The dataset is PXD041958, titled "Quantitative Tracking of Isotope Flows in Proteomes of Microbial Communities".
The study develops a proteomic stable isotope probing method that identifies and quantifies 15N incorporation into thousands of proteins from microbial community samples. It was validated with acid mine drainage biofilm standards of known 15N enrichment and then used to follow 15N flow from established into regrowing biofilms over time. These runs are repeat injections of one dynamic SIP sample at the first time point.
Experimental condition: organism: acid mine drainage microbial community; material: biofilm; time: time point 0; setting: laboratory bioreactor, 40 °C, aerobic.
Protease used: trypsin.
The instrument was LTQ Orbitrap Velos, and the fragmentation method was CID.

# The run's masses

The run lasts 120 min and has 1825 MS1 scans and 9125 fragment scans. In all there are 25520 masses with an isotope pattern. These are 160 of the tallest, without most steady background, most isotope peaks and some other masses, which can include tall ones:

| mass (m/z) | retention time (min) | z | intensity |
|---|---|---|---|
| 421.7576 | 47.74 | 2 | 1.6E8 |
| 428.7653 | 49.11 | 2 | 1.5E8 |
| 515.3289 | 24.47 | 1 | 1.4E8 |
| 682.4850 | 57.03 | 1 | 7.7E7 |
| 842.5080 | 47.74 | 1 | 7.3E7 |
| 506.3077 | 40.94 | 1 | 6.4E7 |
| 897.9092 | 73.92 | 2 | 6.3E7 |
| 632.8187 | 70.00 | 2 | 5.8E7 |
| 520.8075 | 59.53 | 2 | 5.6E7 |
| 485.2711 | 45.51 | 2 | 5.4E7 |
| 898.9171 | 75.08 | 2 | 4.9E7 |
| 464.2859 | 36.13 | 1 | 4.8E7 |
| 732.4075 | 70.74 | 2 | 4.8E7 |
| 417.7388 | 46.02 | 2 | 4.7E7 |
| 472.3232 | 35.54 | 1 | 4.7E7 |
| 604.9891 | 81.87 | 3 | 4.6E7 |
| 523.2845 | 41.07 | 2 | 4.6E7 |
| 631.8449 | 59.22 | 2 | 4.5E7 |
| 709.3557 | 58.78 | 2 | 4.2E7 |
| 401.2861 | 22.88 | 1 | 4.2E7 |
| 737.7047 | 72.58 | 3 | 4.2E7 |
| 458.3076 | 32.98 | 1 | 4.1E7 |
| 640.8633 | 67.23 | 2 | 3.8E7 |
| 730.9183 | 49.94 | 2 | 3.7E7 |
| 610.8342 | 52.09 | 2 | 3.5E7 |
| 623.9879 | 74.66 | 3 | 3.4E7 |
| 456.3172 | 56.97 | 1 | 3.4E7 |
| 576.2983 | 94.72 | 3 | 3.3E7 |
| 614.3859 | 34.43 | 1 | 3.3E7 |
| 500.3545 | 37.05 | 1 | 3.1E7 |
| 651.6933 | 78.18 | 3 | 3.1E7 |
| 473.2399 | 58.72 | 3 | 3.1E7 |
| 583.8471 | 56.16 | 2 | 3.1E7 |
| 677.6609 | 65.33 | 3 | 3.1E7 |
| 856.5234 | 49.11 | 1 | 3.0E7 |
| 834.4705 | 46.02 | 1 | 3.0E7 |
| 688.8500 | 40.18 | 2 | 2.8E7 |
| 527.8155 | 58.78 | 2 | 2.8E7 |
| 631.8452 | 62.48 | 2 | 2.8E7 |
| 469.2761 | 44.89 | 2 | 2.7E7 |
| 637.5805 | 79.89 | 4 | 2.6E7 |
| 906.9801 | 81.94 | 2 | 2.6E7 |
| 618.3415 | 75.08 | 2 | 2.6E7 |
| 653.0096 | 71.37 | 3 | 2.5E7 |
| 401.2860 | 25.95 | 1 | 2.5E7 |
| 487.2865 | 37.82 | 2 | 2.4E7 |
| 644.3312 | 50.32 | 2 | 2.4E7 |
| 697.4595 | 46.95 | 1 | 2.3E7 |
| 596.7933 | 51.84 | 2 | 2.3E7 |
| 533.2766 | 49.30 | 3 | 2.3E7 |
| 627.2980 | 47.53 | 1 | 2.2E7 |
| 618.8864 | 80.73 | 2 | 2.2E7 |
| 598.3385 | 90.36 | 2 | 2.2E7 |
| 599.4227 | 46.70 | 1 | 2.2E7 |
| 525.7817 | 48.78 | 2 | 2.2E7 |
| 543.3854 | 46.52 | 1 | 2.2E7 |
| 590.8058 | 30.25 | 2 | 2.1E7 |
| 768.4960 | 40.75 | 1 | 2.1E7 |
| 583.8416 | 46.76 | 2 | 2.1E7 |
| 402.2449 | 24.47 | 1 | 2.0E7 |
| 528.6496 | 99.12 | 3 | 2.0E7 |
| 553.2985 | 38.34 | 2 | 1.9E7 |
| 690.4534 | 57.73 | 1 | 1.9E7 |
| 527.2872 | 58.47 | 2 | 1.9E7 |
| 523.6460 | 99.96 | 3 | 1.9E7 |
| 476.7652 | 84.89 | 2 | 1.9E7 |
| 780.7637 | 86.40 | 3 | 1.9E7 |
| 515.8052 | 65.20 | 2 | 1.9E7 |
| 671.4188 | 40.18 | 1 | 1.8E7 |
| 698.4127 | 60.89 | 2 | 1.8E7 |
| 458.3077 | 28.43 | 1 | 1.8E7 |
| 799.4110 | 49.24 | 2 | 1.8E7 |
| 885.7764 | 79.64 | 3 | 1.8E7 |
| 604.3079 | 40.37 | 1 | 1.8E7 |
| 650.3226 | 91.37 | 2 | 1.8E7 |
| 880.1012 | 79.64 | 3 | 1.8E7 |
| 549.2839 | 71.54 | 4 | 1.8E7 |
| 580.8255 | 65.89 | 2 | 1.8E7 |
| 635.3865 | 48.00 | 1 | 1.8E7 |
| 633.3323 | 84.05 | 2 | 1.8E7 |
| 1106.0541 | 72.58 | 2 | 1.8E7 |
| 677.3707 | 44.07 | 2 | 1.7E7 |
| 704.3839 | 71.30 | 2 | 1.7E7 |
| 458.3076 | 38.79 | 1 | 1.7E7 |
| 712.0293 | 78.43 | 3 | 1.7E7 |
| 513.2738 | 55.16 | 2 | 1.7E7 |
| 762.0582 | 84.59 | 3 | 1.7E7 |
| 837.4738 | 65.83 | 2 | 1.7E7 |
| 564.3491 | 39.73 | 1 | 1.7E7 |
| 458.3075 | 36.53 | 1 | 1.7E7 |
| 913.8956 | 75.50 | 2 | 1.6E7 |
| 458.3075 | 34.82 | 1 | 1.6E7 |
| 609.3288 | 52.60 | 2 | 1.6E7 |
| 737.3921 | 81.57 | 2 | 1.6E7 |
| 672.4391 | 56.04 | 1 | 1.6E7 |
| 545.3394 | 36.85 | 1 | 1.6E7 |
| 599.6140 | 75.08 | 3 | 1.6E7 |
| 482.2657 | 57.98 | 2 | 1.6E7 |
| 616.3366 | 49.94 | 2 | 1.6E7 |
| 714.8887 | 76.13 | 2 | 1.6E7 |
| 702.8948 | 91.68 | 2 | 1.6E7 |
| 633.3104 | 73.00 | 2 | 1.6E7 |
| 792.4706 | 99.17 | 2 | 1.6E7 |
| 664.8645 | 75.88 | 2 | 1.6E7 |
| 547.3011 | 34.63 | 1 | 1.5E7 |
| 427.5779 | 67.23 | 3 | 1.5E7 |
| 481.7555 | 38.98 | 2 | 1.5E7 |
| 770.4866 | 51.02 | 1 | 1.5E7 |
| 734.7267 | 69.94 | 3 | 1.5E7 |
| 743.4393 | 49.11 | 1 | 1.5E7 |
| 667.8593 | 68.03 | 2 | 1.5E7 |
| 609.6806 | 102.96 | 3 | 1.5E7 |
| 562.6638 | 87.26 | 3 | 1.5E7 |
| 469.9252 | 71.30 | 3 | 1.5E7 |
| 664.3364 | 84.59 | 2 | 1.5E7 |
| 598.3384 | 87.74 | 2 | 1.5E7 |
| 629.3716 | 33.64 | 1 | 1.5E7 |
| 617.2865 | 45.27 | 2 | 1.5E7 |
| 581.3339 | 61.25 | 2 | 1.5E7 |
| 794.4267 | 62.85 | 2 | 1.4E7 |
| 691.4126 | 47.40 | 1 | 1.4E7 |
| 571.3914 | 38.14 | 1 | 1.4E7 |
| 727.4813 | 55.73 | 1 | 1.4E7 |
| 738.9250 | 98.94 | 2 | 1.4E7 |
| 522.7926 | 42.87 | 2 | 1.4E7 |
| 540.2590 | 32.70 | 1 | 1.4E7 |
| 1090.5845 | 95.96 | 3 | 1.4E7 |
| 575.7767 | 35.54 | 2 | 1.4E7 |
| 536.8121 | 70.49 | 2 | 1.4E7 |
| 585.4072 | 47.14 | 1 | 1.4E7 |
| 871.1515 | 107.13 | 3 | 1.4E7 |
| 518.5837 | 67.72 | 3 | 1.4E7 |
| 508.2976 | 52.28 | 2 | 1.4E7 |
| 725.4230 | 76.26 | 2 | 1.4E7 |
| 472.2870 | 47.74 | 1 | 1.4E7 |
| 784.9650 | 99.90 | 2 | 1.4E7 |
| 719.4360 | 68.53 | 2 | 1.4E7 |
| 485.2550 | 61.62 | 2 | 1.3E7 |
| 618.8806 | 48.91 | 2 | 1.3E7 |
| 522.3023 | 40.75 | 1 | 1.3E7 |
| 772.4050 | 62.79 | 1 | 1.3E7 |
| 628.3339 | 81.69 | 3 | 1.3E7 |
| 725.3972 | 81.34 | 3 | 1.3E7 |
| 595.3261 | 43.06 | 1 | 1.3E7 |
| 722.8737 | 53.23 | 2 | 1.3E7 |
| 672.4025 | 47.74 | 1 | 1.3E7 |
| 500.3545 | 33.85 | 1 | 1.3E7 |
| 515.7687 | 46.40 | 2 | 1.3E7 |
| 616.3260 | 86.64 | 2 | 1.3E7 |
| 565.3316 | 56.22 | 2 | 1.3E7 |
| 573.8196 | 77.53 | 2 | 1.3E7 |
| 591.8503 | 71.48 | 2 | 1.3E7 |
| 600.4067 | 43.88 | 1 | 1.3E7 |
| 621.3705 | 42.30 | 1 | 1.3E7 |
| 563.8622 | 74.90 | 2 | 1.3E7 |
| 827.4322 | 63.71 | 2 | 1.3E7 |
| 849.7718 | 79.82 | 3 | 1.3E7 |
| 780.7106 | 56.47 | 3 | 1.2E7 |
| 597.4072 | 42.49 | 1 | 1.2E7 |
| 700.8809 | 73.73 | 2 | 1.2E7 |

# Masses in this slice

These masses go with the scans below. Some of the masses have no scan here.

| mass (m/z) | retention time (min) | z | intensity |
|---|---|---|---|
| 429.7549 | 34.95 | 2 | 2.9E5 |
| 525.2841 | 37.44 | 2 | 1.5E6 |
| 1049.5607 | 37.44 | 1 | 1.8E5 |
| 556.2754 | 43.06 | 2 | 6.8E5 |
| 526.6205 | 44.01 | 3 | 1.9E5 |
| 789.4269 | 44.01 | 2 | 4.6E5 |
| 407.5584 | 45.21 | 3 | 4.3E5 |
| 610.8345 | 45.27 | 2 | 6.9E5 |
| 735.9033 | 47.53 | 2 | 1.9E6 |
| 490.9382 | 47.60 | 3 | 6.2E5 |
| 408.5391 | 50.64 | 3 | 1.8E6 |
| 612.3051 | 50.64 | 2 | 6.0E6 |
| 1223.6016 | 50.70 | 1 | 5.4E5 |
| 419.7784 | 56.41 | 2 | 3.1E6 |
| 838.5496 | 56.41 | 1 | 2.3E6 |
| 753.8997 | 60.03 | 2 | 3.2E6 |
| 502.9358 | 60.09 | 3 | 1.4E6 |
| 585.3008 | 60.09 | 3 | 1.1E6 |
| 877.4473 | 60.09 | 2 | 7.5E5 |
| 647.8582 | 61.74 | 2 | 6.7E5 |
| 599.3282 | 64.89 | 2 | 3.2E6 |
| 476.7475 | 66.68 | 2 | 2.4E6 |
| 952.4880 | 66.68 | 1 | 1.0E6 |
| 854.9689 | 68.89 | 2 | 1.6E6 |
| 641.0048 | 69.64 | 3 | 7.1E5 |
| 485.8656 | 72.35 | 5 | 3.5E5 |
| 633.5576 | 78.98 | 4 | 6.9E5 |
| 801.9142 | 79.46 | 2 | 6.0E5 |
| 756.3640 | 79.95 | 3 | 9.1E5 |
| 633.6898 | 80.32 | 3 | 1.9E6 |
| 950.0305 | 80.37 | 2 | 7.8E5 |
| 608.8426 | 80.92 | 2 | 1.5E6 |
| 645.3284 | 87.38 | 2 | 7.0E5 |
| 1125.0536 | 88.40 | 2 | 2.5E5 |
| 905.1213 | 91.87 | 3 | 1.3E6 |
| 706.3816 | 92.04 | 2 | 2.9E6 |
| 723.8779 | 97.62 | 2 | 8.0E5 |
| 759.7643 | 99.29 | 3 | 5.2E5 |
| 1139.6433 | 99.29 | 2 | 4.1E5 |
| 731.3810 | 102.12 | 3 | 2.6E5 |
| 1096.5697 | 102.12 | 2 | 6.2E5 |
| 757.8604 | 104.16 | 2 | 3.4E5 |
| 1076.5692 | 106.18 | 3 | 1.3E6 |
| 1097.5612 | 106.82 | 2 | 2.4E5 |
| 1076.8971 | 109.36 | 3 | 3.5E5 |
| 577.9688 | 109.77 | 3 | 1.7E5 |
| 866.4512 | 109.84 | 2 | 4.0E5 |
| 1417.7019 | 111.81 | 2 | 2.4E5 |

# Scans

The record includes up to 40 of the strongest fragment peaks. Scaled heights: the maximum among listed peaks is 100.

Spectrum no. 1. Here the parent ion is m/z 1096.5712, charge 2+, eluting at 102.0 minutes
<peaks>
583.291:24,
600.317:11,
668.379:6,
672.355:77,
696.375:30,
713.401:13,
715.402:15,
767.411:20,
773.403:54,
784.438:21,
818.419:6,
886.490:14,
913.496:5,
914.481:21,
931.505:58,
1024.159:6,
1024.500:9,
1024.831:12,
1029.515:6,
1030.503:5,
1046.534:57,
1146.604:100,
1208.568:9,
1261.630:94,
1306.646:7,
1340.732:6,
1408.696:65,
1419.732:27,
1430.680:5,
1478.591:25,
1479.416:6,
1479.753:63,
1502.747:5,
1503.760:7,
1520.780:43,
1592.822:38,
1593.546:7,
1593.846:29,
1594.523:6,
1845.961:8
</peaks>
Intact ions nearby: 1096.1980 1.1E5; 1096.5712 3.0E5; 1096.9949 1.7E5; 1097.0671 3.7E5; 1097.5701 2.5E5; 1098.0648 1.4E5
What each peak is:
- 672.36: y6
- 773.40: y7
- 886.49: y8
- 1146.60: y10
- 1261.63: y11
- 1408.70: y12
- 1592.82: y14
- 600.32: b6
- 713.40: b7
- 784.44: b8
- 931.51: b9
- 1046.53: b10
- 1306.65: b12
- 1419.73: b13
- 1520.78: b14
- 1845.96: b17
- 583.29: b6-NH3
- 696.38: b7-NH3
- 767.41: b8-NH3
- 913.50: b9-H2O
- 914.48: b9-NH3
- 1029.52: b10-NH3
- 1503.76: b14-NH3
Rank 1: GIAMNIIAFDPYLTPEVAEK
Reliability: 90%

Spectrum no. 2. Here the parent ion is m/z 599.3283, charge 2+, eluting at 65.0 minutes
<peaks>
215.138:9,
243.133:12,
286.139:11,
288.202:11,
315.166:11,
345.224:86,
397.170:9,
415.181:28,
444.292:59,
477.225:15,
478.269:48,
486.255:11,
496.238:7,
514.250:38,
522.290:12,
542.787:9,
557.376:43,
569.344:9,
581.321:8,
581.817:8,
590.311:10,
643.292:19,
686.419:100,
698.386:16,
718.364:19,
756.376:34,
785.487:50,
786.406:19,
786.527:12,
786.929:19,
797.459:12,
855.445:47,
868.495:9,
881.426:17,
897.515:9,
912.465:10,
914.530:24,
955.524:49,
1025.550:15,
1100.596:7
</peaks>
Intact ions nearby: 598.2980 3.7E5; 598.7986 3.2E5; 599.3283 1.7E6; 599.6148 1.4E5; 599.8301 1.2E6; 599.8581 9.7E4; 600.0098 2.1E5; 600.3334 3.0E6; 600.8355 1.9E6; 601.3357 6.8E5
What each peak is:
- 569.34: y4
- 698.39: y5
- 797.46: y6
- 868.50: y7
- 955.52: y8
- 478.27: y8++
- 542.79: y9++
- 243.13: b2
- 215.14: a2
Rank 1: LESAVEFFKK
Reliability: 99%

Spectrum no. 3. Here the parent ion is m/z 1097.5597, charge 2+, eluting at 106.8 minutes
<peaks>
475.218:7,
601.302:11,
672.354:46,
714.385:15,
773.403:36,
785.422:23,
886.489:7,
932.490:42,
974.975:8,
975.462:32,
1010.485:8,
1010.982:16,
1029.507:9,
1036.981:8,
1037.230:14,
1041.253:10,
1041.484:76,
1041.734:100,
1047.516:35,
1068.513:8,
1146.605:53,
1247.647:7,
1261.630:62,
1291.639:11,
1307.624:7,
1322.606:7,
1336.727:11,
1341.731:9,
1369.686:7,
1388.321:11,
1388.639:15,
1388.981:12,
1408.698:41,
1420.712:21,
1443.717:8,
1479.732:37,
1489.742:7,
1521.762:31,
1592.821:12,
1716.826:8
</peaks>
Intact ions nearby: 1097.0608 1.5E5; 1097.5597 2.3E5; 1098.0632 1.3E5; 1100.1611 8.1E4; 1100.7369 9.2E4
What each peak is:
- 672.35: y6
- 773.40: y7
- 886.49: y8
- 1146.61: y10
- 1261.63: y11
- 1408.70: y12
- 1479.73: y13
- 1592.82: y14
- 601.30: b6
- 714.39: b7
- 785.42: b8
- 932.49: b9
- 1047.52: b10
- 1307.62: b12
- 1420.71: b13
- 1521.76: b14
- 1029.51: b10-H2O
Rank 1: GIAMN[Deamidated]IIAFDPYLTPEVAEK selected as M+1
Reliability: 90%

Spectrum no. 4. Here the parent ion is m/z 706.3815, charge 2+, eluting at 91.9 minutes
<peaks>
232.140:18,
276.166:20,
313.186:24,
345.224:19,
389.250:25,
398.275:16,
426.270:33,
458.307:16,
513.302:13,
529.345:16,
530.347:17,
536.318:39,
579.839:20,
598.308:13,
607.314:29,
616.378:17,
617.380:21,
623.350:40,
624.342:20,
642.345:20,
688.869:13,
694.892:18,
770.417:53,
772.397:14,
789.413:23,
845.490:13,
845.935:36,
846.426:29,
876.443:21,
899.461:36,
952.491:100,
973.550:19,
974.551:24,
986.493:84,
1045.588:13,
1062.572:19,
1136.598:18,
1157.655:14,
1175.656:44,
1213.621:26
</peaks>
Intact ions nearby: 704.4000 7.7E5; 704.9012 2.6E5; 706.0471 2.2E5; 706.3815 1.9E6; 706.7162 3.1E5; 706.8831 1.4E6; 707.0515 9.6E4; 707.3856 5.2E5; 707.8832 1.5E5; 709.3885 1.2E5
What each peak is:
- 276.17: y2
- 389.25: y3
- 536.32: y4
- 623.35: y5
- 770.42: y6
- 899.46: y7
- 986.49: y8
- 1213.62: y10
- 607.31: y10++
- 313.19: b3
- 426.27: b4
- 513.30: b5
- 642.35: b6
- 789.41: b7
- 876.44: b8
- 1136.60: b10
- 598.31: y10-H2O++
- 398.28: a4
Rank 1: VVNLSEFSFLTR
Reliability: 99%

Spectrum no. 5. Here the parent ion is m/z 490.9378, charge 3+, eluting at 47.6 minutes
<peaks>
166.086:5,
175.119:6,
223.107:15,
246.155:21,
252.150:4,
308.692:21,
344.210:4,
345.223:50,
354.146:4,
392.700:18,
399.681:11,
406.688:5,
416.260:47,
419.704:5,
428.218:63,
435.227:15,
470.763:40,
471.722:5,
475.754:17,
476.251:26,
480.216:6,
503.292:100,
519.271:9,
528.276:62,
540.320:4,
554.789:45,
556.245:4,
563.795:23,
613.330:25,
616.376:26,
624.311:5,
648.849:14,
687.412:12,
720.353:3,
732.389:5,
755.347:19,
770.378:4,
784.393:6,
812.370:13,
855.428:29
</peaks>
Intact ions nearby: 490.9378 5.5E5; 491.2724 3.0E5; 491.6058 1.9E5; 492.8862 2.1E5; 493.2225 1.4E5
What each peak is:
- 175.12: y1
- 246.16: y2
- 345.22: y3
- 416.26: y4
- 503.29: y5
- 252.15: y5++
- 616.38: y6
- 308.69: y6++
- 687.41: y7
- 344.21: y7++
- 540.32: b5
- 784.39: b7
- 392.70: b7++
- 855.43: b8
- 428.22: b8++
- 528.28: b10++
- 563.80: b11++
- 613.33: b12++
- 648.85: b13++
- 419.70: b8-NH3++
- 475.75: b9-H2O++
- 476.25: b9-NH3++
- 519.27: b10-H2O++
- 554.79: b11-H2O++
Rank 1: RVVGQDEAISAVAR
Reliability: 99%

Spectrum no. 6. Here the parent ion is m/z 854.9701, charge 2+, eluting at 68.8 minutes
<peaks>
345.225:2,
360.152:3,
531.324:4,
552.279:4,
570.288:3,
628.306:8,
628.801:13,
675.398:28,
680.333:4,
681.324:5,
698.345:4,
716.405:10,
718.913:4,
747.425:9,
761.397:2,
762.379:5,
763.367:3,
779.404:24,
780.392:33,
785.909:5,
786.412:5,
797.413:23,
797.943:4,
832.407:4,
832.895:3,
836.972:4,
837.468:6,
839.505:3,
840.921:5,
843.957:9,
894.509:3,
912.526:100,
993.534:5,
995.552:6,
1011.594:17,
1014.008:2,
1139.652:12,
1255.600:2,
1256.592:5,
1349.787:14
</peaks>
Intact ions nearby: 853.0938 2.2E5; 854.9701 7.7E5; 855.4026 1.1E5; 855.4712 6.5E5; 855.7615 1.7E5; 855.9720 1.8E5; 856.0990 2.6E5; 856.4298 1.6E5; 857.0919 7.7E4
What each peak is:
- 345.23: y3
- 531.32: y5
- 716.41: y7
- 912.53: y9
- 1011.59: y10
- 1139.65: y11
- 1349.79: y13
- 675.40: y13++
- 718.91: y14++
- 747.43: y15++
- 797.94: y16++
- 360.15: b4
- 570.29: b6
- 698.35: b7
- 797.41: b8
- 993.53: b10
- 894.51: y9-H2O
- 552.28: b6-H2O
- 680.33: b7-H2O
- 681.32: b7-NH3
- 779.40: b8-H2O
- 780.39: b8-NH3
Rank 1: NTGSPIQVPVGQSVLGR
Reliability: 99%

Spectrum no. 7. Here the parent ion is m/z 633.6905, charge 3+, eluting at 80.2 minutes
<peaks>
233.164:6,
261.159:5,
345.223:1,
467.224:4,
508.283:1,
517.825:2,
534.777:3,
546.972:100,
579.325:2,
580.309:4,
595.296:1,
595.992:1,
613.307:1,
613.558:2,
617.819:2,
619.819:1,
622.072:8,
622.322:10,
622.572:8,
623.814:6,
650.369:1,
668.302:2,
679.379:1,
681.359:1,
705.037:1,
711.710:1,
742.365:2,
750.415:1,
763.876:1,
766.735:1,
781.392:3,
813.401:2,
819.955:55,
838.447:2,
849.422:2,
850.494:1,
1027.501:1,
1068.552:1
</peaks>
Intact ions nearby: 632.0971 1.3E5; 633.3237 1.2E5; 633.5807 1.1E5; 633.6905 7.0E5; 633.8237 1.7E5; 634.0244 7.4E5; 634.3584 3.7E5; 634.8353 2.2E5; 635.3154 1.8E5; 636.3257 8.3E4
What each peak is: none made
Rank 1: no reliable match

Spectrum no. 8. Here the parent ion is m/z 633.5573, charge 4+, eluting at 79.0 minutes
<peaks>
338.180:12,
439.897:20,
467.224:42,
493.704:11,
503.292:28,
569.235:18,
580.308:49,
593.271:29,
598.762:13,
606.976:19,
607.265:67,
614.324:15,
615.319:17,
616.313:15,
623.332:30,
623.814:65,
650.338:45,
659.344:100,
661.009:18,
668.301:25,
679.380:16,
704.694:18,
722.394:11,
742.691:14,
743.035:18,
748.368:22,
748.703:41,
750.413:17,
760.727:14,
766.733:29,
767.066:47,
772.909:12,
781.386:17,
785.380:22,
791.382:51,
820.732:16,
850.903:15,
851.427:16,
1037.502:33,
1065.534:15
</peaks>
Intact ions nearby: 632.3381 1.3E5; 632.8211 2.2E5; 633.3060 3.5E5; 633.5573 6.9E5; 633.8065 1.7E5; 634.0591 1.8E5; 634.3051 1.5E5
What each peak is:
- 503.29: y4
- 659.34: y11++
- 439.90: y11+++
- 772.91: y13++
- 661.01: y17+++
- 704.69: y18+++
- 748.37: y19+++
- 791.38: y20+++
- 493.70: b9++
- 607.27: b11++
- 614.32: y5-H2O
- 650.34: y11-H2O++
- 748.70: y19+++ isotope
Rank 1: ASEMMGHIENLPLKDMTETLNR selected as M+1
Reliability: 90%

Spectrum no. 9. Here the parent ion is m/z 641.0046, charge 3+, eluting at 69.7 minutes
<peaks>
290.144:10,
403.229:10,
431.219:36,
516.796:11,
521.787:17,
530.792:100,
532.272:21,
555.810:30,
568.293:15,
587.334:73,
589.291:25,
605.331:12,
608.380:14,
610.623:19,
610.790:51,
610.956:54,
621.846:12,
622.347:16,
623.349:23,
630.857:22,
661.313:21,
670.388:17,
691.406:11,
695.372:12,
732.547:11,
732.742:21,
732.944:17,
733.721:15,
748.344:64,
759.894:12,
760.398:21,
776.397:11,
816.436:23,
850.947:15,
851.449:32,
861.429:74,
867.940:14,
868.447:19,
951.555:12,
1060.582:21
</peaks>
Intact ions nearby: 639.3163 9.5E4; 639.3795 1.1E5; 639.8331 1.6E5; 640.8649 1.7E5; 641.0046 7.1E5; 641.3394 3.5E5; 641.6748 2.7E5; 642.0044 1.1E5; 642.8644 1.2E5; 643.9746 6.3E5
What each peak is:
- 290.14: y2
- 403.23: y3
- 532.27: y4
- 661.31: y5
- 748.34: y6
- 861.43: y7
- 431.22: y7++
- 1060.58: b10
- 530.79: b10++
- 587.33: b11++
- 695.37: b13++
- 759.89: b14++
- 816.44: b15++
- 521.79: b10-H2O++
- 621.85: b12-H2O++
- 622.35: b12-H2O++ isotope
- 760.40: b14++ isotope
Rank 1: LVHLTPENGVISEELDR
Reliability: 90%

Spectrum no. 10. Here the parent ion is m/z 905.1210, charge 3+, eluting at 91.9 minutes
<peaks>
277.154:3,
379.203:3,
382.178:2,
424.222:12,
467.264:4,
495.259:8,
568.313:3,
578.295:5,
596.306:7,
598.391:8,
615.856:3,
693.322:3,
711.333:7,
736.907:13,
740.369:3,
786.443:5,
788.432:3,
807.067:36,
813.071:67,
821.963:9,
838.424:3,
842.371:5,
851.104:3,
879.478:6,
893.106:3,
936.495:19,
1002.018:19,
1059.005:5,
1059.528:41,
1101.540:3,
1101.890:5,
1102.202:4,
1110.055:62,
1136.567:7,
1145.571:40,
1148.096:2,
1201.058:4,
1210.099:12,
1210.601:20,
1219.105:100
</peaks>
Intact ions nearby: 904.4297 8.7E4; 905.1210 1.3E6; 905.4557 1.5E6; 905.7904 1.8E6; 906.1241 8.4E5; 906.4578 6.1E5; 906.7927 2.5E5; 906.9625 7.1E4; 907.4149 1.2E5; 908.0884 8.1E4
What each peak is:
- 598.39: y6
- 615.86: y11++
- 736.91: y13++
- 786.44: y14++
- 821.96: y15++
- 879.48: y16++
- 936.50: y17++
- 1002.02: y18++
- 1059.53: y19++
- 1110.06: y20++
- 1145.57: y21++
- 1219.11: y22++
- 813.07: y22+++
- 277.15: b2
- 424.22: b3
- 495.26: b4
- 596.31: b5
- 711.33: b6
- 842.37: b7
- 1101.54: y20-NH3++
- 1136.57: y21-H2O++
- 1210.10: y22-H2O++
- 1210.60: y22-NH3++
- 578.30: b5-H2O
- 693.32: b6-H2O
- 467.26: a4
- 568.31: a5
Rank 1: YIFATDMNDAVNQFVEKEPGVVVK
Reliability: 99%

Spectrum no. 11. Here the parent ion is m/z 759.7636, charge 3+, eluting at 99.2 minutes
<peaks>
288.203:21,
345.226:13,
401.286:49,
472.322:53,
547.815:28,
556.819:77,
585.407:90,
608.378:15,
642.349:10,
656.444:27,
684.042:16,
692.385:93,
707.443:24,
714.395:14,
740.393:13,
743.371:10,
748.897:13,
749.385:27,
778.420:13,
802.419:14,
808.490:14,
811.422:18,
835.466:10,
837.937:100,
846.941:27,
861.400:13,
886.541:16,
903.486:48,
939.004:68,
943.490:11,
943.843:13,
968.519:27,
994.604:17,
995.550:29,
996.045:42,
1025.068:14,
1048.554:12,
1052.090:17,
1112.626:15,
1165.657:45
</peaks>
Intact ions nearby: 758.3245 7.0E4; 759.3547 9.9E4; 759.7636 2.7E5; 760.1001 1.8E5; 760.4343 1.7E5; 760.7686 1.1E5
What each peak is:
- 288.20: y2
- 401.29: y3
- 472.32: y4
- 585.41: y5
- 656.44: y6
- 886.54: y8
- 1112.63: y10
- 556.82: y10++
- 642.35: y12++
- 835.47: y16++
- 608.38: b7
- 707.44: b8
- 808.49: b9
- 994.60: b11
- 1165.66: b13
- 547.82: y10-H2O++
Rank 1: LLGPGGIVTSVGNPEETALAIIR
Reliability: 99%

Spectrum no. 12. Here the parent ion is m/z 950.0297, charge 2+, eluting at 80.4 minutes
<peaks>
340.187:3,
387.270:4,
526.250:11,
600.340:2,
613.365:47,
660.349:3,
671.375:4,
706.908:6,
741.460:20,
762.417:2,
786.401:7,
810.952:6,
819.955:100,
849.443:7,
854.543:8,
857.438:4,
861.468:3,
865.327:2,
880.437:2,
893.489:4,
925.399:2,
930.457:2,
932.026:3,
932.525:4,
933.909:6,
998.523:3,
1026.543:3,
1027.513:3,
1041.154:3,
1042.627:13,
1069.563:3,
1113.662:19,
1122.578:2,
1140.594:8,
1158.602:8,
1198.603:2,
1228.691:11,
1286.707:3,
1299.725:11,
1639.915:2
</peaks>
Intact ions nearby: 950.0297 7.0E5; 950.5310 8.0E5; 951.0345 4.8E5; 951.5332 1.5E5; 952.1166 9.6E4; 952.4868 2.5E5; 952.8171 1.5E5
What each peak is:
- 387.27: y3
- 613.37: y5
- 741.46: y6
- 854.54: y7
- 1042.63: y9
- 1113.66: y10
- 1228.69: y11
- 1299.73: y12
- 706.91: y13++
- 819.96: y15++
- 893.49: y16++
- 600.34: b5
- 671.38: b6
- 786.40: b7
- 857.44: b8
- 1158.60: b11
- 1286.71: b12
- 762.42: y14-H2O++
- 810.95: y15-H2O++
- 1027.51: b10-H2O
- 1140.59: b11-H2O
- 340.19: int PQ[Deamidated]L
- 526.25: int PQ[Deamidated]LAN[Deamidated]
Rank 1: LFPQ[Deamidated]LAN[Deamidated]ASTLKPEVIR
Reliability: 98%

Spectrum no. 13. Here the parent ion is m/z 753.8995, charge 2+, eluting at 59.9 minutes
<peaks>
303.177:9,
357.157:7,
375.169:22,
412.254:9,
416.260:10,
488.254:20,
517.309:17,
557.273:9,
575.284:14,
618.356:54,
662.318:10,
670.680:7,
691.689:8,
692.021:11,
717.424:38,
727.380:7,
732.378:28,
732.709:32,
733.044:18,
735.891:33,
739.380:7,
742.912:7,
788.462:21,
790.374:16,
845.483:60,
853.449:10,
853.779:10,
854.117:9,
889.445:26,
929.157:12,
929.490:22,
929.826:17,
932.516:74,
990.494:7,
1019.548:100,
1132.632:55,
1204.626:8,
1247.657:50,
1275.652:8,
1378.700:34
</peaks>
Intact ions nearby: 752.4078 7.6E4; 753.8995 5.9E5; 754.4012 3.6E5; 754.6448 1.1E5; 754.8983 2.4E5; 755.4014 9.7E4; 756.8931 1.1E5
What each peak is:
- 303.18: y3
- 416.26: y4
- 517.31: y5
- 618.36: y6
- 717.42: y7
- 788.46: y8
- 845.48: y9
- 932.52: y10
- 1019.55: y11
- 1132.63: y12
- 1247.66: y13
- 1378.70: y14
- 375.17: b3
- 488.25: b4
- 575.28: b5
- 662.32: b6
- 790.37: b8
- 889.45: b9
- 990.49: b10
- 1204.63: b12
- 1275.65: b13
- 357.16: b3-H2O
- 557.27: b5-H2O
Rank 1: KMDLSSGAVTTLAGR
Reliability: 99%

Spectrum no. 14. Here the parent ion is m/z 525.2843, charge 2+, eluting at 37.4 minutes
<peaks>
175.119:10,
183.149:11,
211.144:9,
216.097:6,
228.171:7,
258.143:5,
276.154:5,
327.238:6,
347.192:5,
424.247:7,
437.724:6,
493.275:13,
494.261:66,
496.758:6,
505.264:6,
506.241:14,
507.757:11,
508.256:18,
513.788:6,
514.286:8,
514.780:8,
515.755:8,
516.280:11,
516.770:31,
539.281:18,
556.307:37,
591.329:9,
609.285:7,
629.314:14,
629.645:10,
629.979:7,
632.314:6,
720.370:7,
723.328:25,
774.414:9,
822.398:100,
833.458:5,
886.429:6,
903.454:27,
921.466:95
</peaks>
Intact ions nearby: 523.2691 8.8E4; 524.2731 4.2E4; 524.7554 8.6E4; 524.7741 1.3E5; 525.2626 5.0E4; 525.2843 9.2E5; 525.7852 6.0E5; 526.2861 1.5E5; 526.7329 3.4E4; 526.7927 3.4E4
What each peak is:
- 276.15: y2
- 347.19: y3
- 494.26: y4
- 609.29: y5
- 723.33: y6
- 822.40: y7
- 921.47: y8
- 228.17: b2
- 327.24: b3
- 556.31: b5
- 774.41: b7
- 903.45: b8
- 258.14: y2-H2O
- 211.14: b2-NH3
- 539.28: b5-NH3
- 886.43: b8-NH3
- 516.28: p-H2O++
- 516.77: p-NH3++
Rank 1: KVVNDFAQ[Deamidated]K
Reliability: 99%

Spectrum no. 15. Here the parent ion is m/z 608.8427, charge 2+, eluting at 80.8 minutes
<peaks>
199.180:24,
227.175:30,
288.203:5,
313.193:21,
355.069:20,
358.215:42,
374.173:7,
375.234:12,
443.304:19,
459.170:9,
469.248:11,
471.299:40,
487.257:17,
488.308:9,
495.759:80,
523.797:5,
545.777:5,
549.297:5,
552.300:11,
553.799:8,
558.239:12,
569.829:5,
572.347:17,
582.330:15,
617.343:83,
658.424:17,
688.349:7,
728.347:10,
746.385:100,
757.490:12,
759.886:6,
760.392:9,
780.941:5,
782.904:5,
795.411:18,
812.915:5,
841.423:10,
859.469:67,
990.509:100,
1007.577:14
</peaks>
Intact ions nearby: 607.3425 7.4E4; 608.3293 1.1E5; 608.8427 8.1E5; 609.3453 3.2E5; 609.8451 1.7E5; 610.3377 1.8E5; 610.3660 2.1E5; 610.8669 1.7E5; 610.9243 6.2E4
What each peak is:
- 617.34: y5
- 746.39: y6
- 859.47: y7
- 990.51: y8
- 495.76: y8++
- 552.30: y9++
- 227.18: b2
- 358.22: b3
- 471.30: b4
- 582.33: b5-H2O
- 199.18: a2
- 443.30: a4
- 374.17: int MIQ[Deamidated]
- 487.26: int LMIQ[Deamidated]
Rank 1: ILMIQ[Deamidated]PTLMR
Reliability: 99%

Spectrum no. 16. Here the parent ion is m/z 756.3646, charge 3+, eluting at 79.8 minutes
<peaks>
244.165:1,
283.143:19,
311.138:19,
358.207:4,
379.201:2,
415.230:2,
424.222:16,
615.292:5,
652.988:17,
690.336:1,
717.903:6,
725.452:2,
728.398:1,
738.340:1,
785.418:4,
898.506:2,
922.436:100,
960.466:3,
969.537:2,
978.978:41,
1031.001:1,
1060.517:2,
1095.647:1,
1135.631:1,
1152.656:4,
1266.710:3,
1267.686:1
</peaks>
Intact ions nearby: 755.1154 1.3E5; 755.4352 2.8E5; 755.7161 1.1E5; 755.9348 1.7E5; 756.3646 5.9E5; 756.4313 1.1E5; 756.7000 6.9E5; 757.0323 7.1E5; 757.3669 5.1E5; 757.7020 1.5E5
What each peak is:
- 922.44: y17++
- 615.29: y17+++
- 978.98: y18++
- 652.99: y18+++
- 1060.52: y19++
- 311.14: b2
- 424.22: b3
- 283.14: a2
Rank 1: FYLPMDCVVAESREPNAPTK
Reliability: 60%
Next best: none of these [40%]

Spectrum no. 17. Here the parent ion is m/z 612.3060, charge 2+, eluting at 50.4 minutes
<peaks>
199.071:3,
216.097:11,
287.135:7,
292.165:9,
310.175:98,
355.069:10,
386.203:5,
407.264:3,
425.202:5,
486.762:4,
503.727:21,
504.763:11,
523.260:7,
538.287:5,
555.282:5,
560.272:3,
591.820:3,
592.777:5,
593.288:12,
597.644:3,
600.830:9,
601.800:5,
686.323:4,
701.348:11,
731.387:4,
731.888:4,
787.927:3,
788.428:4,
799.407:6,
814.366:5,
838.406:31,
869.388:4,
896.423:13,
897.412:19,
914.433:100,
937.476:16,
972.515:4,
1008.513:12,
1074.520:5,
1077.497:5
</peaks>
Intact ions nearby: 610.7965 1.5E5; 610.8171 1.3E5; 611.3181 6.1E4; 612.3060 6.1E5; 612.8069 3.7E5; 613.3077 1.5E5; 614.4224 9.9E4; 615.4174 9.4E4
What each peak is:
- 310.18: y2
- 425.20: y3
- 538.29: y4
- 701.35: y5
- 838.41: y6
- 937.48: y7
- 1008.51: y8
- 504.76: y8++
- 555.28: y9++
- 216.10: b2
- 287.14: b3
- 386.20: b4
- 523.26: b5
- 686.32: b6
- 799.41: b7
- 914.43: b8
- 1077.50: b9
- 292.17: y2-H2O
- 199.07: b2-NH3
- 896.42: b8-H2O
- 897.41: b8-NH3
Rank 1: NTAVHYLDYK
Reliability: 99%

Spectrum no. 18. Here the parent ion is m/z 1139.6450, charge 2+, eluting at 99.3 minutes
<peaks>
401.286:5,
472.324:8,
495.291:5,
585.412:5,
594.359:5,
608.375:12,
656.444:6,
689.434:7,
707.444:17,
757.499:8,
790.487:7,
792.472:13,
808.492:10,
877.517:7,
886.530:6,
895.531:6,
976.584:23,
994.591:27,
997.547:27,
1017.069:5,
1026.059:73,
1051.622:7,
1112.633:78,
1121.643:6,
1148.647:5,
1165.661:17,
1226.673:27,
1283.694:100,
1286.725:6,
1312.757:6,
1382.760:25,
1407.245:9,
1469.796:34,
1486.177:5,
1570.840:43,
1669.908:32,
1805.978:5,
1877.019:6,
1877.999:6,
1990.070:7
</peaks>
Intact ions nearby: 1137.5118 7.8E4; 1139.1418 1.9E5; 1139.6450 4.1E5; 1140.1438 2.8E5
What each peak is:
- 401.29: y3
- 472.32: y4
- 585.41: y5
- 656.44: y6
- 757.50: y7
- 886.53: y8
- 1112.63: y10
- 1226.67: y11
- 1283.69: y12
- 1382.76: y13
- 1469.80: y14
- 1570.84: y15
- 1669.91: y16
- 997.55: y20++
- 1026.06: y21++
- 495.29: b6
- 608.38: b7
- 707.44: b8
- 808.49: b9
- 895.53: b10
- 994.59: b11
- 1051.62: b12
- 1165.66: b13
- 1805.98: b19
- 1990.07: b21
- 689.43: b8-H2O
- 790.49: b9-H2O
- 877.52: b10-H2O
- 976.58: b11-H2O
Rank 1: LLGPGGIVTSVGNPEETALAIIR selected as M+1
Reliability: 99%

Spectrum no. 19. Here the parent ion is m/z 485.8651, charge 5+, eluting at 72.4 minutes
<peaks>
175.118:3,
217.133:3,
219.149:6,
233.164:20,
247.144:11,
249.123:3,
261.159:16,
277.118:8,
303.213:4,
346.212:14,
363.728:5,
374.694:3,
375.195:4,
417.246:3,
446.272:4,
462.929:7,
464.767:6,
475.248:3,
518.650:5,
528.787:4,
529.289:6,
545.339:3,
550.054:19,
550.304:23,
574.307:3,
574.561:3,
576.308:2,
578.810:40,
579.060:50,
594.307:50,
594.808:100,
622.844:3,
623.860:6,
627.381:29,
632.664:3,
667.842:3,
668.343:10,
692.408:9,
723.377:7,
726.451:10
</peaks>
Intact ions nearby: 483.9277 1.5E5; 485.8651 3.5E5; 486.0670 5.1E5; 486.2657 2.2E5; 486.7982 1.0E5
What each peak is: none made
Rank 1: not identified

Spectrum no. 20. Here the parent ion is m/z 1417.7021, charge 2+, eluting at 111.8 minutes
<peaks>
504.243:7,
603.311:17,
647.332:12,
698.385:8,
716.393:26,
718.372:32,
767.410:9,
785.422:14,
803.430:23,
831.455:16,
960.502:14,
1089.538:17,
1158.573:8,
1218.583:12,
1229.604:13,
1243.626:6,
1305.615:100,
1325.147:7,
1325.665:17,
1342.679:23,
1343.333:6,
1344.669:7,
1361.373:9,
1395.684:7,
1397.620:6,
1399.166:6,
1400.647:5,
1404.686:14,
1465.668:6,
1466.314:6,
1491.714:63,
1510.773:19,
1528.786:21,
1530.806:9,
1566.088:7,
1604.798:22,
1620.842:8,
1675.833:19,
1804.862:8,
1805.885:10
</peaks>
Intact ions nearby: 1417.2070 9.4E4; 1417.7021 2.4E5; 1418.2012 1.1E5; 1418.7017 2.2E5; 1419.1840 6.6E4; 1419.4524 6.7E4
What each peak is:
- 647.33: y5
- 718.37: y6
- 831.46: y7
- 960.50: y8
- 1089.54: y9
- 1218.58: y10
- 1305.62: y11
- 1404.69: y12
- 1491.71: y13
- 1604.80: y14
- 1675.83: y15
- 1804.86: y16
- 1243.63: y23++
- 1325.15: y24++
- 504.24: b5
- 603.31: b6
- 716.39: b7
- 803.43: b8
- 1158.57: b11
- 1229.60: b12
- 1342.68: b13
- 1528.79: b15
- 698.39: b7-H2O
- 785.42: b8-H2O
- 1510.77: b15-H2O
Rank 1: SPYGVVLSPEEALSVSEEEIATEIER selected as M+1
Reliability: 99%

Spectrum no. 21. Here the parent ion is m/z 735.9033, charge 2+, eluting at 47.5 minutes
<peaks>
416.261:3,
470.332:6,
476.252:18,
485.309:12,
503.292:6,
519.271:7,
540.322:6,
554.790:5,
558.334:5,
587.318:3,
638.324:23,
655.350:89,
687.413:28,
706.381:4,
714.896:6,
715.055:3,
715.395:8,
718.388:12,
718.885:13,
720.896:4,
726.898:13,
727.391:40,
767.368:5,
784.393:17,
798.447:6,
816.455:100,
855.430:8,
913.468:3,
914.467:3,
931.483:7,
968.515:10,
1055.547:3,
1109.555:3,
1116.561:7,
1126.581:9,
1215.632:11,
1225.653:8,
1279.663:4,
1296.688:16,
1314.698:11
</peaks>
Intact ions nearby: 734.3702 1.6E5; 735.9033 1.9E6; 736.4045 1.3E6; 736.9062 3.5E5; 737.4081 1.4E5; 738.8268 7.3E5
The same neutral mass as scan 5, at another charge and at about the same time. The peaks in common include scan 5's b5, b7, b8, y4, y5 and y7.
What each peak is:
- 416.26: y4
- 503.29: y5
- 687.41: y7
- 816.46: y8
- 931.48: y9
- 1116.56: y11
- 1215.63: y12
- 1314.70: y13
- 540.32: b5
- 655.35: b6
- 784.39: b7
- 855.43: b8
- 968.52: b9
- 1055.55: b10
- 1126.58: b11
- 1225.65: b12
- 1296.69: b13
- 798.45: y8-H2O
- 913.47: y9-H2O
- 638.32: b6-NH3
- 767.37: b7-NH3
- 476.25: b9-NH3++
- 519.27: b10-H2O++
- 1109.56: b11-NH3
- 554.79: b11-H2O++
- 1279.66: b13-NH3
- 726.90: p-H2O++
- 727.39: p-NH3++
- 914.47: y9-H2O isotope
Rank 1: RVVGQDEAISAVAR
Reliability: 99%

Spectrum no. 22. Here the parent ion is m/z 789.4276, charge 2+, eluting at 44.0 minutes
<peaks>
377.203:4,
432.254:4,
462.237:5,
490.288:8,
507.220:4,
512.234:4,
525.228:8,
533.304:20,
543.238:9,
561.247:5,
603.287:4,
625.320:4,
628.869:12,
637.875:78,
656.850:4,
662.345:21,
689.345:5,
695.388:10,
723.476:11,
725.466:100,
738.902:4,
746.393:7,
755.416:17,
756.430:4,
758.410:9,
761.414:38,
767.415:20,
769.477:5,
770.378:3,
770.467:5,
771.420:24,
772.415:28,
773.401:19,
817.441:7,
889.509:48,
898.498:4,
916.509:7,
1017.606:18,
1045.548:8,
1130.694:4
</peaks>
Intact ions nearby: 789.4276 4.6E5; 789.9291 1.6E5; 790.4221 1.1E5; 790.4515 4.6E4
What each peak is:
- 432.25: y4
- 533.30: y5
- 662.35: y6
- 761.41: y7
- 889.51: y8
- 1017.61: y9
- 1130.69: y10
- 637.88: y12++
- 695.39: y13++
- 738.90: y14++
- 561.25: b6
- 689.35: b7
- 817.44: b8
- 916.51: b9
- 1045.55: b10
- 628.87: y12-H2O++
- 543.24: b6-H2O
- 898.50: b9-H2O
Rank 1: TSDGSLKKVETTVGR
Reliability: 99%

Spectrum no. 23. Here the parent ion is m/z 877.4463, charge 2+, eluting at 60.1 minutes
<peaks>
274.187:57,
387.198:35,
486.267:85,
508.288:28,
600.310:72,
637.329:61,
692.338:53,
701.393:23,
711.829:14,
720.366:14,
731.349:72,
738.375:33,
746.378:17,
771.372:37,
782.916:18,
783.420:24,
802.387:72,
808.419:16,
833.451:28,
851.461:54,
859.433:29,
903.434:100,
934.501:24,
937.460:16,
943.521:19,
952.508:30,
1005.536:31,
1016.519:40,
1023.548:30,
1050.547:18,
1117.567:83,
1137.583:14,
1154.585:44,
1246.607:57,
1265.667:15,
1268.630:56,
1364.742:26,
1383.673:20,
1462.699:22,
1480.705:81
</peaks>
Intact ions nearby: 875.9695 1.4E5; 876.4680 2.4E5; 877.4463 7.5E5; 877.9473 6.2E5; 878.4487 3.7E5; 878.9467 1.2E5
What each peak is:
- 274.19: y2
- 486.27: y4
- 600.31: y5
- 731.35: y6
- 802.39: y7
- 903.43: y8
- 1016.52: y9
- 1117.57: y10
- 1246.61: y11
- 1383.67: y12
- 692.34: y12++
- 771.37: y14++
- 508.29: b5
- 637.33: b6
- 738.38: b7
- 851.46: b8
- 952.51: b9
- 1023.55: b10
- 1154.59: b11
- 1268.63: b12
- 1480.71: b14
- 720.37: b7-H2O
- 833.45: b8-H2O
- 934.50: b9-H2O
- 1005.54: b10-H2O
- 1462.70: b14-H2O
Rank 1: VLSAHETLTAMNPDVR
Reliability: 99%

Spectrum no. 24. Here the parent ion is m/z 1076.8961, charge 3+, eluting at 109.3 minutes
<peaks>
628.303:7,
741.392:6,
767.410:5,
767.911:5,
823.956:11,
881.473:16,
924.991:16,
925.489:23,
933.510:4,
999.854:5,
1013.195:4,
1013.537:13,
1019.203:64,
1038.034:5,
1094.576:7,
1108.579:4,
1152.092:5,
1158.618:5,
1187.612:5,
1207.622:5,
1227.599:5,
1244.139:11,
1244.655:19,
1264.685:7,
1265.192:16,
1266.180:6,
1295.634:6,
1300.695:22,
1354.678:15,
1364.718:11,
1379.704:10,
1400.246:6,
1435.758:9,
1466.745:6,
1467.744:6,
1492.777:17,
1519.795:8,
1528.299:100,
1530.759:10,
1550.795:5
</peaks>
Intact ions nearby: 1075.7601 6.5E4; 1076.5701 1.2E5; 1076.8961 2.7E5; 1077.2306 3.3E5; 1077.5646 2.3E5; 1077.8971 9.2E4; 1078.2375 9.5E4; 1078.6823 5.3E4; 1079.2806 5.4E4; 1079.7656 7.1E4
What each peak is:
- 628.30: y7
- 741.39: y8
- 1379.70: y14
- 1466.75: y15
- 933.51: b9
- 767.41: b14++
- 823.96: b15++
- 881.47: b16++
- 924.99: b17++
- 1038.03: b19++
- 1094.58: b20++
- 1152.09: b21++
- 1187.61: b22++
- 1244.14: b23++
- 1300.70: b24++
- 1364.72: b25++
- 1400.25: b26++
- 1435.76: b27++
- 1492.78: b28++
- 1528.30: b29++
- 1158.62: b11-NH3
- 1519.80: b29-NH3++
- 767.91: b14++ isotope
- 925.49: b17++ isotope
- 1467.74: y15 isotope
Rank 1: ALHNIAEALLEKETLDSPQ[Deamidated]IDALIQAANAPG selected as M+1
Reliability: 90%

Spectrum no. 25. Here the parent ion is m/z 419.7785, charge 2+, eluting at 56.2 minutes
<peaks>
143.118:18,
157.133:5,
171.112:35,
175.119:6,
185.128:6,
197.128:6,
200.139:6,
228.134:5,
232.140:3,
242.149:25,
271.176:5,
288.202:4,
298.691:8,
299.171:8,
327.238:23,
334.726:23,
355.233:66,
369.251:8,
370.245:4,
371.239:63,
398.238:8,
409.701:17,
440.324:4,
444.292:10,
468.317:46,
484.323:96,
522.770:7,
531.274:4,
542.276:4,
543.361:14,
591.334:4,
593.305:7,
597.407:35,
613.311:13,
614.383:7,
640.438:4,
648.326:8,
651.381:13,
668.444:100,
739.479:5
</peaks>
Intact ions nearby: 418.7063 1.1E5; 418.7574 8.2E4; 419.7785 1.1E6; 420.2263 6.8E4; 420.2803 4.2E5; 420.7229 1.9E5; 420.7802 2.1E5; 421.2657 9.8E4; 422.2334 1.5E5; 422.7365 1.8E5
What each peak is:
- 175.12: y1
- 371.24: y3
- 484.32: y4
- 597.41: y5
- 668.44: y6
- 334.73: y6++
- 739.48: y7
- 370.25: y7++
- 171.11: b2
- 242.15: b3
- 355.23: b4
- 468.32: b5
- 143.12: a2
- 327.24: a4
- 440.32: a5
- 157.13: int AI-CO
- 185.13: int AI
- 197.13: int PV
- 369.25: int AAIL
Rank 1: VAAILPVR
Reliability: 99%

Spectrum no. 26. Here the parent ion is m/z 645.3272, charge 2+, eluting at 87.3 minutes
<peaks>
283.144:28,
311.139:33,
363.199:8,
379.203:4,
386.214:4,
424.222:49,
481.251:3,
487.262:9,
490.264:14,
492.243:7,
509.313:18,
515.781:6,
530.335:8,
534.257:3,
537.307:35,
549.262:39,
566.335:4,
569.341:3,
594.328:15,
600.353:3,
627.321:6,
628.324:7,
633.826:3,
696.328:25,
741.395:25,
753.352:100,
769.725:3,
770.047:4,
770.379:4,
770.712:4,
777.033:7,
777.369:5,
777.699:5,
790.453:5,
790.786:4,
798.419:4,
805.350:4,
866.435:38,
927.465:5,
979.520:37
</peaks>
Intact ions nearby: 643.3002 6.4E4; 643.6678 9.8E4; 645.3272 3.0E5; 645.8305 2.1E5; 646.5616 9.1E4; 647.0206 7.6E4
What each peak is:
- 363.20: y3
- 492.24: y4
- 549.26: y5
- 696.33: y6
- 753.35: y7
- 866.44: y8
- 979.52: y9
- 490.26: y9++
- 311.14: b2
- 424.22: b3
- 537.31: b4
- 594.33: b5
- 741.40: b6
- 798.42: b7
- 927.47: b8
- 283.14: a2
- 509.31: a4
- 566.34: a5
Rank 1: YFLLGFGESTR
Reliability: 99%

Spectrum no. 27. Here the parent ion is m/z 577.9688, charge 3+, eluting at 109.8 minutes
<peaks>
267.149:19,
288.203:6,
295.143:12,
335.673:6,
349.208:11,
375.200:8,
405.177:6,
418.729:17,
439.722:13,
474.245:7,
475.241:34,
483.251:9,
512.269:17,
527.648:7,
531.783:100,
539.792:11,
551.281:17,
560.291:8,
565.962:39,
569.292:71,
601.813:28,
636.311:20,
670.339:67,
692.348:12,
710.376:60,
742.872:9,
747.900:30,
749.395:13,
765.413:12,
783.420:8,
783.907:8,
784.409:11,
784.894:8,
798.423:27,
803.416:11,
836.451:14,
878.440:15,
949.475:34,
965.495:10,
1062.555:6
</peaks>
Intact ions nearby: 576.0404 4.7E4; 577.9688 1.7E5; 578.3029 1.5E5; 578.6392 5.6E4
What each peak is:
- 349.21: y3
- 512.27: y4
- 569.29: y5
- 670.34: y6
- 335.67: y6++
- 783.42: y7
- 295.14: b2
- 636.31: b5
- 749.40: b6
- 878.44: b7
- 949.48: b8
- 1062.56: b9
- 551.28: y5-H2O
- 765.41: y7-H2O
- 836.45: y8-H2O
- 418.73: y8-H2O++
- 965.50: y9-H2O
- 483.25: y9-H2O++
- 539.79: y10-H2O++
- 710.38: y13-H2O++
- 783.91: y14-H2O++
- 784.41: y14-NH3++
- 267.15: a2
Rank 1: FFNNLLEALTGYTTK
Reliability: 99%

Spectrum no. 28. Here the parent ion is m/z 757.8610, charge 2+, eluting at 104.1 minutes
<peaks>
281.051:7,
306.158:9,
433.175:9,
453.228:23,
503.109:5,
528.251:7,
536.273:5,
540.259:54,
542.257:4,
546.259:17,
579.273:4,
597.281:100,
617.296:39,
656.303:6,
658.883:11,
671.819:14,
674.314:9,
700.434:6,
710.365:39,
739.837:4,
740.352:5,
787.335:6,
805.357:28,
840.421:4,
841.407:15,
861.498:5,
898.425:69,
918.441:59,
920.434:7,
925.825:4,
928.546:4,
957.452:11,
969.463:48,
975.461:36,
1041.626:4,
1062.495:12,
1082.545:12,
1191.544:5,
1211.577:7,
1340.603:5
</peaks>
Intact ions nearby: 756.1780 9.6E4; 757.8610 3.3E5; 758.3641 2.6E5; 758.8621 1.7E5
What each peak is:
- 306.16: y2
- 453.23: y3
- 540.26: y4
- 597.28: y5
- 710.37: y6
- 841.41: y7
- 898.43: y8
- 969.46: y9
- 1082.55: y10
- 671.82: y12++
- 433.18: b4
- 546.26: b5
- 617.30: b6
- 674.31: b7
- 805.36: b8
- 918.44: b9
- 975.46: b10
- 1062.50: b11
- 1340.60: b13
- 579.27: y5-H2O
- 528.25: b5-H2O
- 656.30: b7-H2O
- 957.45: b10-H2O
- 1191.54: b12-H2O
Rank 1: TAMEIAGMIGSFMR
Reliability: 99%

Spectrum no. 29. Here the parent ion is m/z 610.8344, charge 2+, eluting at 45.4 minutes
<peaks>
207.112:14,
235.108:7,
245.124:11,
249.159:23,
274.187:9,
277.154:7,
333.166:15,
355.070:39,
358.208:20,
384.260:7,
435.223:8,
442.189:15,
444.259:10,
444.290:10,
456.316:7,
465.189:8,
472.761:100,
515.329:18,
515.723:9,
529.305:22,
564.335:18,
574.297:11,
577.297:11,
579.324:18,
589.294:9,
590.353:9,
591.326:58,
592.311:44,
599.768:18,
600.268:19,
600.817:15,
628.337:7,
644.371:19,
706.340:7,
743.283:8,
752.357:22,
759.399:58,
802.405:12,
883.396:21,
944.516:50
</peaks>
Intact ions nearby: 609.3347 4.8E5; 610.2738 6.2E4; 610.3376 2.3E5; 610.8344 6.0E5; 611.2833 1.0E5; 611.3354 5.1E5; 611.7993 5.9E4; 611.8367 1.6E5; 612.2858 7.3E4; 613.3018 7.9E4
What each peak is:
- 274.19: y2
- 444.29: y4
- 515.33: y5
- 644.37: y6
- 759.40: y7
- 944.52: y9
- 472.76: y9++
- 529.31: y10++
- 277.15: b2
- 577.30: b5
- 706.34: b6
- 249.16: a2
Rank 1: YLGKDEAGIVR
Reliability: 99%

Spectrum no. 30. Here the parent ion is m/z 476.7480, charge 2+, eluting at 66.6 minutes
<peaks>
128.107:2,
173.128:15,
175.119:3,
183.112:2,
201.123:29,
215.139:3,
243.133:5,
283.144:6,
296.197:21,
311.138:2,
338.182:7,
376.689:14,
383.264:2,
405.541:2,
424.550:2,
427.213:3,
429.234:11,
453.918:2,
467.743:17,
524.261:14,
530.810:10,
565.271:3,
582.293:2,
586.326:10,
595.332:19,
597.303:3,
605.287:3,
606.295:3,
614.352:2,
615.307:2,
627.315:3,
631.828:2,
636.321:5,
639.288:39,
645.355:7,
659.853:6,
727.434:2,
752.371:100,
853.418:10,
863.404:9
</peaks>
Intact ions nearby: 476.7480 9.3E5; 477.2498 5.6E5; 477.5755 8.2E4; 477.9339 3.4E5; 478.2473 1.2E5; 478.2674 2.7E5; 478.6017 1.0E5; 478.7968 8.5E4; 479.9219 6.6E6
What each peak is:
- 175.12: y1
- 338.18: y2
- 524.26: y3
- 639.29: y4
- 752.37: y5
- 376.69: y5++
- 853.42: y6
- 427.21: y6++
- 201.12: b2
- 429.23: b4
- 615.31: b5
- 311.14: y4-H2O++
- 183.11: b2-H2O
- 296.20: b3-H2O
- 597.30: b5-H2O
- 173.13: a2
- 467.74: p-H2O++
- 215.14: int TI
Rank 1: VTIDWYR
Reliability: 99%

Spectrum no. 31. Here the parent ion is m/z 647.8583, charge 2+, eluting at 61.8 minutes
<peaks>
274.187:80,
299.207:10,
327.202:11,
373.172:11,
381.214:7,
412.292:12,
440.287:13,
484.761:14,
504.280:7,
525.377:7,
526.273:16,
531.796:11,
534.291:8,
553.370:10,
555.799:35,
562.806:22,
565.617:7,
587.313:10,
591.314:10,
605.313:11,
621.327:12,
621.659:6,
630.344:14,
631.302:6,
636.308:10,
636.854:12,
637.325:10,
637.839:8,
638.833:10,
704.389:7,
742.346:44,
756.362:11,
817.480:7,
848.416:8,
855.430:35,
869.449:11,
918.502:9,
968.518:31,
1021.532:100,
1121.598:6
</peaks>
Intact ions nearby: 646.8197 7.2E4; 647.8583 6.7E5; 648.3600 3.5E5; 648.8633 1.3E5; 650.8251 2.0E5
What each peak is:
- 274.19: y2
- 526.27: y4
- 742.35: y6
- 855.43: y7
- 968.52: y8
- 484.76: y8++
- 534.29: y9++
- 562.81: y10++
- 327.20: b4
- 440.29: b5
- 553.37: b6
- 1021.53: b10
- 299.21: a4
- 412.29: a5
- 525.38: a6
Rank 1: GIGVLITDHN[Deamidated]VR
Reliability: 99%

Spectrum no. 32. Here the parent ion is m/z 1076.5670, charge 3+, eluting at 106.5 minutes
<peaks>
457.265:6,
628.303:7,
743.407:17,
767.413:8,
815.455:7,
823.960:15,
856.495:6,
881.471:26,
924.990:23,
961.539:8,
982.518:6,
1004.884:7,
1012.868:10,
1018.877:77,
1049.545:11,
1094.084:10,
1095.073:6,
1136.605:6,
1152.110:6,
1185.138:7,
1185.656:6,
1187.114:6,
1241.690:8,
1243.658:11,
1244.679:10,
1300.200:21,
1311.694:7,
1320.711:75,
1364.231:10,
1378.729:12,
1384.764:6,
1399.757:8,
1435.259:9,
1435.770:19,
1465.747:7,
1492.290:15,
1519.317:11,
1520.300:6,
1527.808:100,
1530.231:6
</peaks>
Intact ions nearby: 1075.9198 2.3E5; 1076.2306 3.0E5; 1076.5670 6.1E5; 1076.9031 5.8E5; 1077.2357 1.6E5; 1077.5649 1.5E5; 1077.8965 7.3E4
What each peak is:
- 628.30: y7
- 1378.73: y14
- 1465.75: y15
- 767.41: b14++
- 823.96: b15++
- 881.47: b16++
- 924.99: b17++
- 1094.08: b20++
- 1187.11: b22++
- 1243.66: b23++
- 1300.20: b24++
- 1364.23: b25++
- 1399.76: b26++
- 1435.26: b27++
- 1492.29: b28++
- 1527.81: b29++
- 1435.77: b27++ isotope
Rank 1: ALHNIAEALLEKETLDSPQIDALIQAANAPG selected as M+1
Reliability: 90%

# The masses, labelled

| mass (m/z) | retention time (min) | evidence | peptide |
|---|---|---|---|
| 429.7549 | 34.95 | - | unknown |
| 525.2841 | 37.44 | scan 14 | KVVNDFAQ[Deamidated]K |
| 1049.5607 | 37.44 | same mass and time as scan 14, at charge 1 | KVVNDFAQ[Deamidated]K |
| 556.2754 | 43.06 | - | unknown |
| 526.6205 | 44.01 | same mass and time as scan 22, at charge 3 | TSDGSLKKVETTVGR |
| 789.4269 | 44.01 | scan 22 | TSDGSLKKVETTVGR |
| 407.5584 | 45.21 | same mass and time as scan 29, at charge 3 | YLGKDEAGIVR |
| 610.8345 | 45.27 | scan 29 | YLGKDEAGIVR |
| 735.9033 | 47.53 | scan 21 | RVVGQDEAISAVAR |
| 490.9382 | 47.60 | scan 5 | RVVGQDEAISAVAR |
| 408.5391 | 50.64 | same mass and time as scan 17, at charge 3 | NTAVHYLDYK |
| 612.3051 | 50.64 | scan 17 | NTAVHYLDYK |
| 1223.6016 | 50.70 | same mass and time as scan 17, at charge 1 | NTAVHYLDYK |
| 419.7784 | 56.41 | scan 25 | VAAILPVR |
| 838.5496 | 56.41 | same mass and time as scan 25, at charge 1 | VAAILPVR |
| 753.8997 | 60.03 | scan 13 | KMDLSSGAVTTLAGR |
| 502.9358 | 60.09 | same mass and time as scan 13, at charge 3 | KMDLSSGAVTTLAGR |
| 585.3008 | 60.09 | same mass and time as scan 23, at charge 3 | VLSAHETLTAMNPDVR |
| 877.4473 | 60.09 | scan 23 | VLSAHETLTAMNPDVR |
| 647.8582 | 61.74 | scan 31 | GIGVLITDHN[Deamidated]VR |
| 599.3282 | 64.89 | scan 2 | LESAVEFFKK |
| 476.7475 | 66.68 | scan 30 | VTIDWYR |
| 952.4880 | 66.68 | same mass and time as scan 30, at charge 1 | VTIDWYR |
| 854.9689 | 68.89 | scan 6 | NTGSPIQVPVGQSVLGR |
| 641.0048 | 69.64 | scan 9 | LVHLTPENGVISEELDR |
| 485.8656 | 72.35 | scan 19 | unknown |
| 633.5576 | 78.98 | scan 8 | ASEMMGHIENLPLKDMTETLNR selected as M+1 |
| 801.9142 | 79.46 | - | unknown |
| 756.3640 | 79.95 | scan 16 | FYLPMDCVVAESREPNAPTK (uncertain) |
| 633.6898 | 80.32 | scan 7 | unknown |
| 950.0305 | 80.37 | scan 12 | LFPQ[Deamidated]LAN[Deamidated]ASTLKPEVIR |
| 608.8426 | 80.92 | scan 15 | ILMIQ[Deamidated]PTLMR |
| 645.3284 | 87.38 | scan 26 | YFLLGFGESTR |
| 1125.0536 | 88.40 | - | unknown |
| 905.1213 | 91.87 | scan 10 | YIFATDMNDAVNQFVEKEPGVVVK |
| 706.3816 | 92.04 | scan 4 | VVNLSEFSFLTR |
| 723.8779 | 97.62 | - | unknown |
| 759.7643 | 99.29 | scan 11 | LLGPGGIVTSVGNPEETALAIIR |
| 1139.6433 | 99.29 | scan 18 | LLGPGGIVTSVGNPEETALAIIR selected as M+1 |
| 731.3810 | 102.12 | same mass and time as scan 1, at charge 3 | GIAMNIIAFDPYLTPEVAEK |
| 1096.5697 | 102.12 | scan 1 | GIAMNIIAFDPYLTPEVAEK |
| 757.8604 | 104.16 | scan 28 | TAMEIAGMIGSFMR |
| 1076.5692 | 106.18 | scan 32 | ALHNIAEALLEKETLDSPQIDALIQAANAPG selected as M+1 |
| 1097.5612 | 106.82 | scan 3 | GIAMN[Deamidated]IIAFDPYLTPEVAEK selected as M+1 |
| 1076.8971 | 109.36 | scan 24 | ALHNIAEALLEKETLDSPQ[Deamidated]IDALIQAANAPG selected as M+1 |
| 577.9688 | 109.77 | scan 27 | FFNNLLEALTGYTTK |
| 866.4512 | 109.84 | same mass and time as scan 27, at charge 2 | FFNNLLEALTGYTTK |
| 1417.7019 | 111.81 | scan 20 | SPYGVVLSPEEALSVSEEEIATEIER selected as M+1 |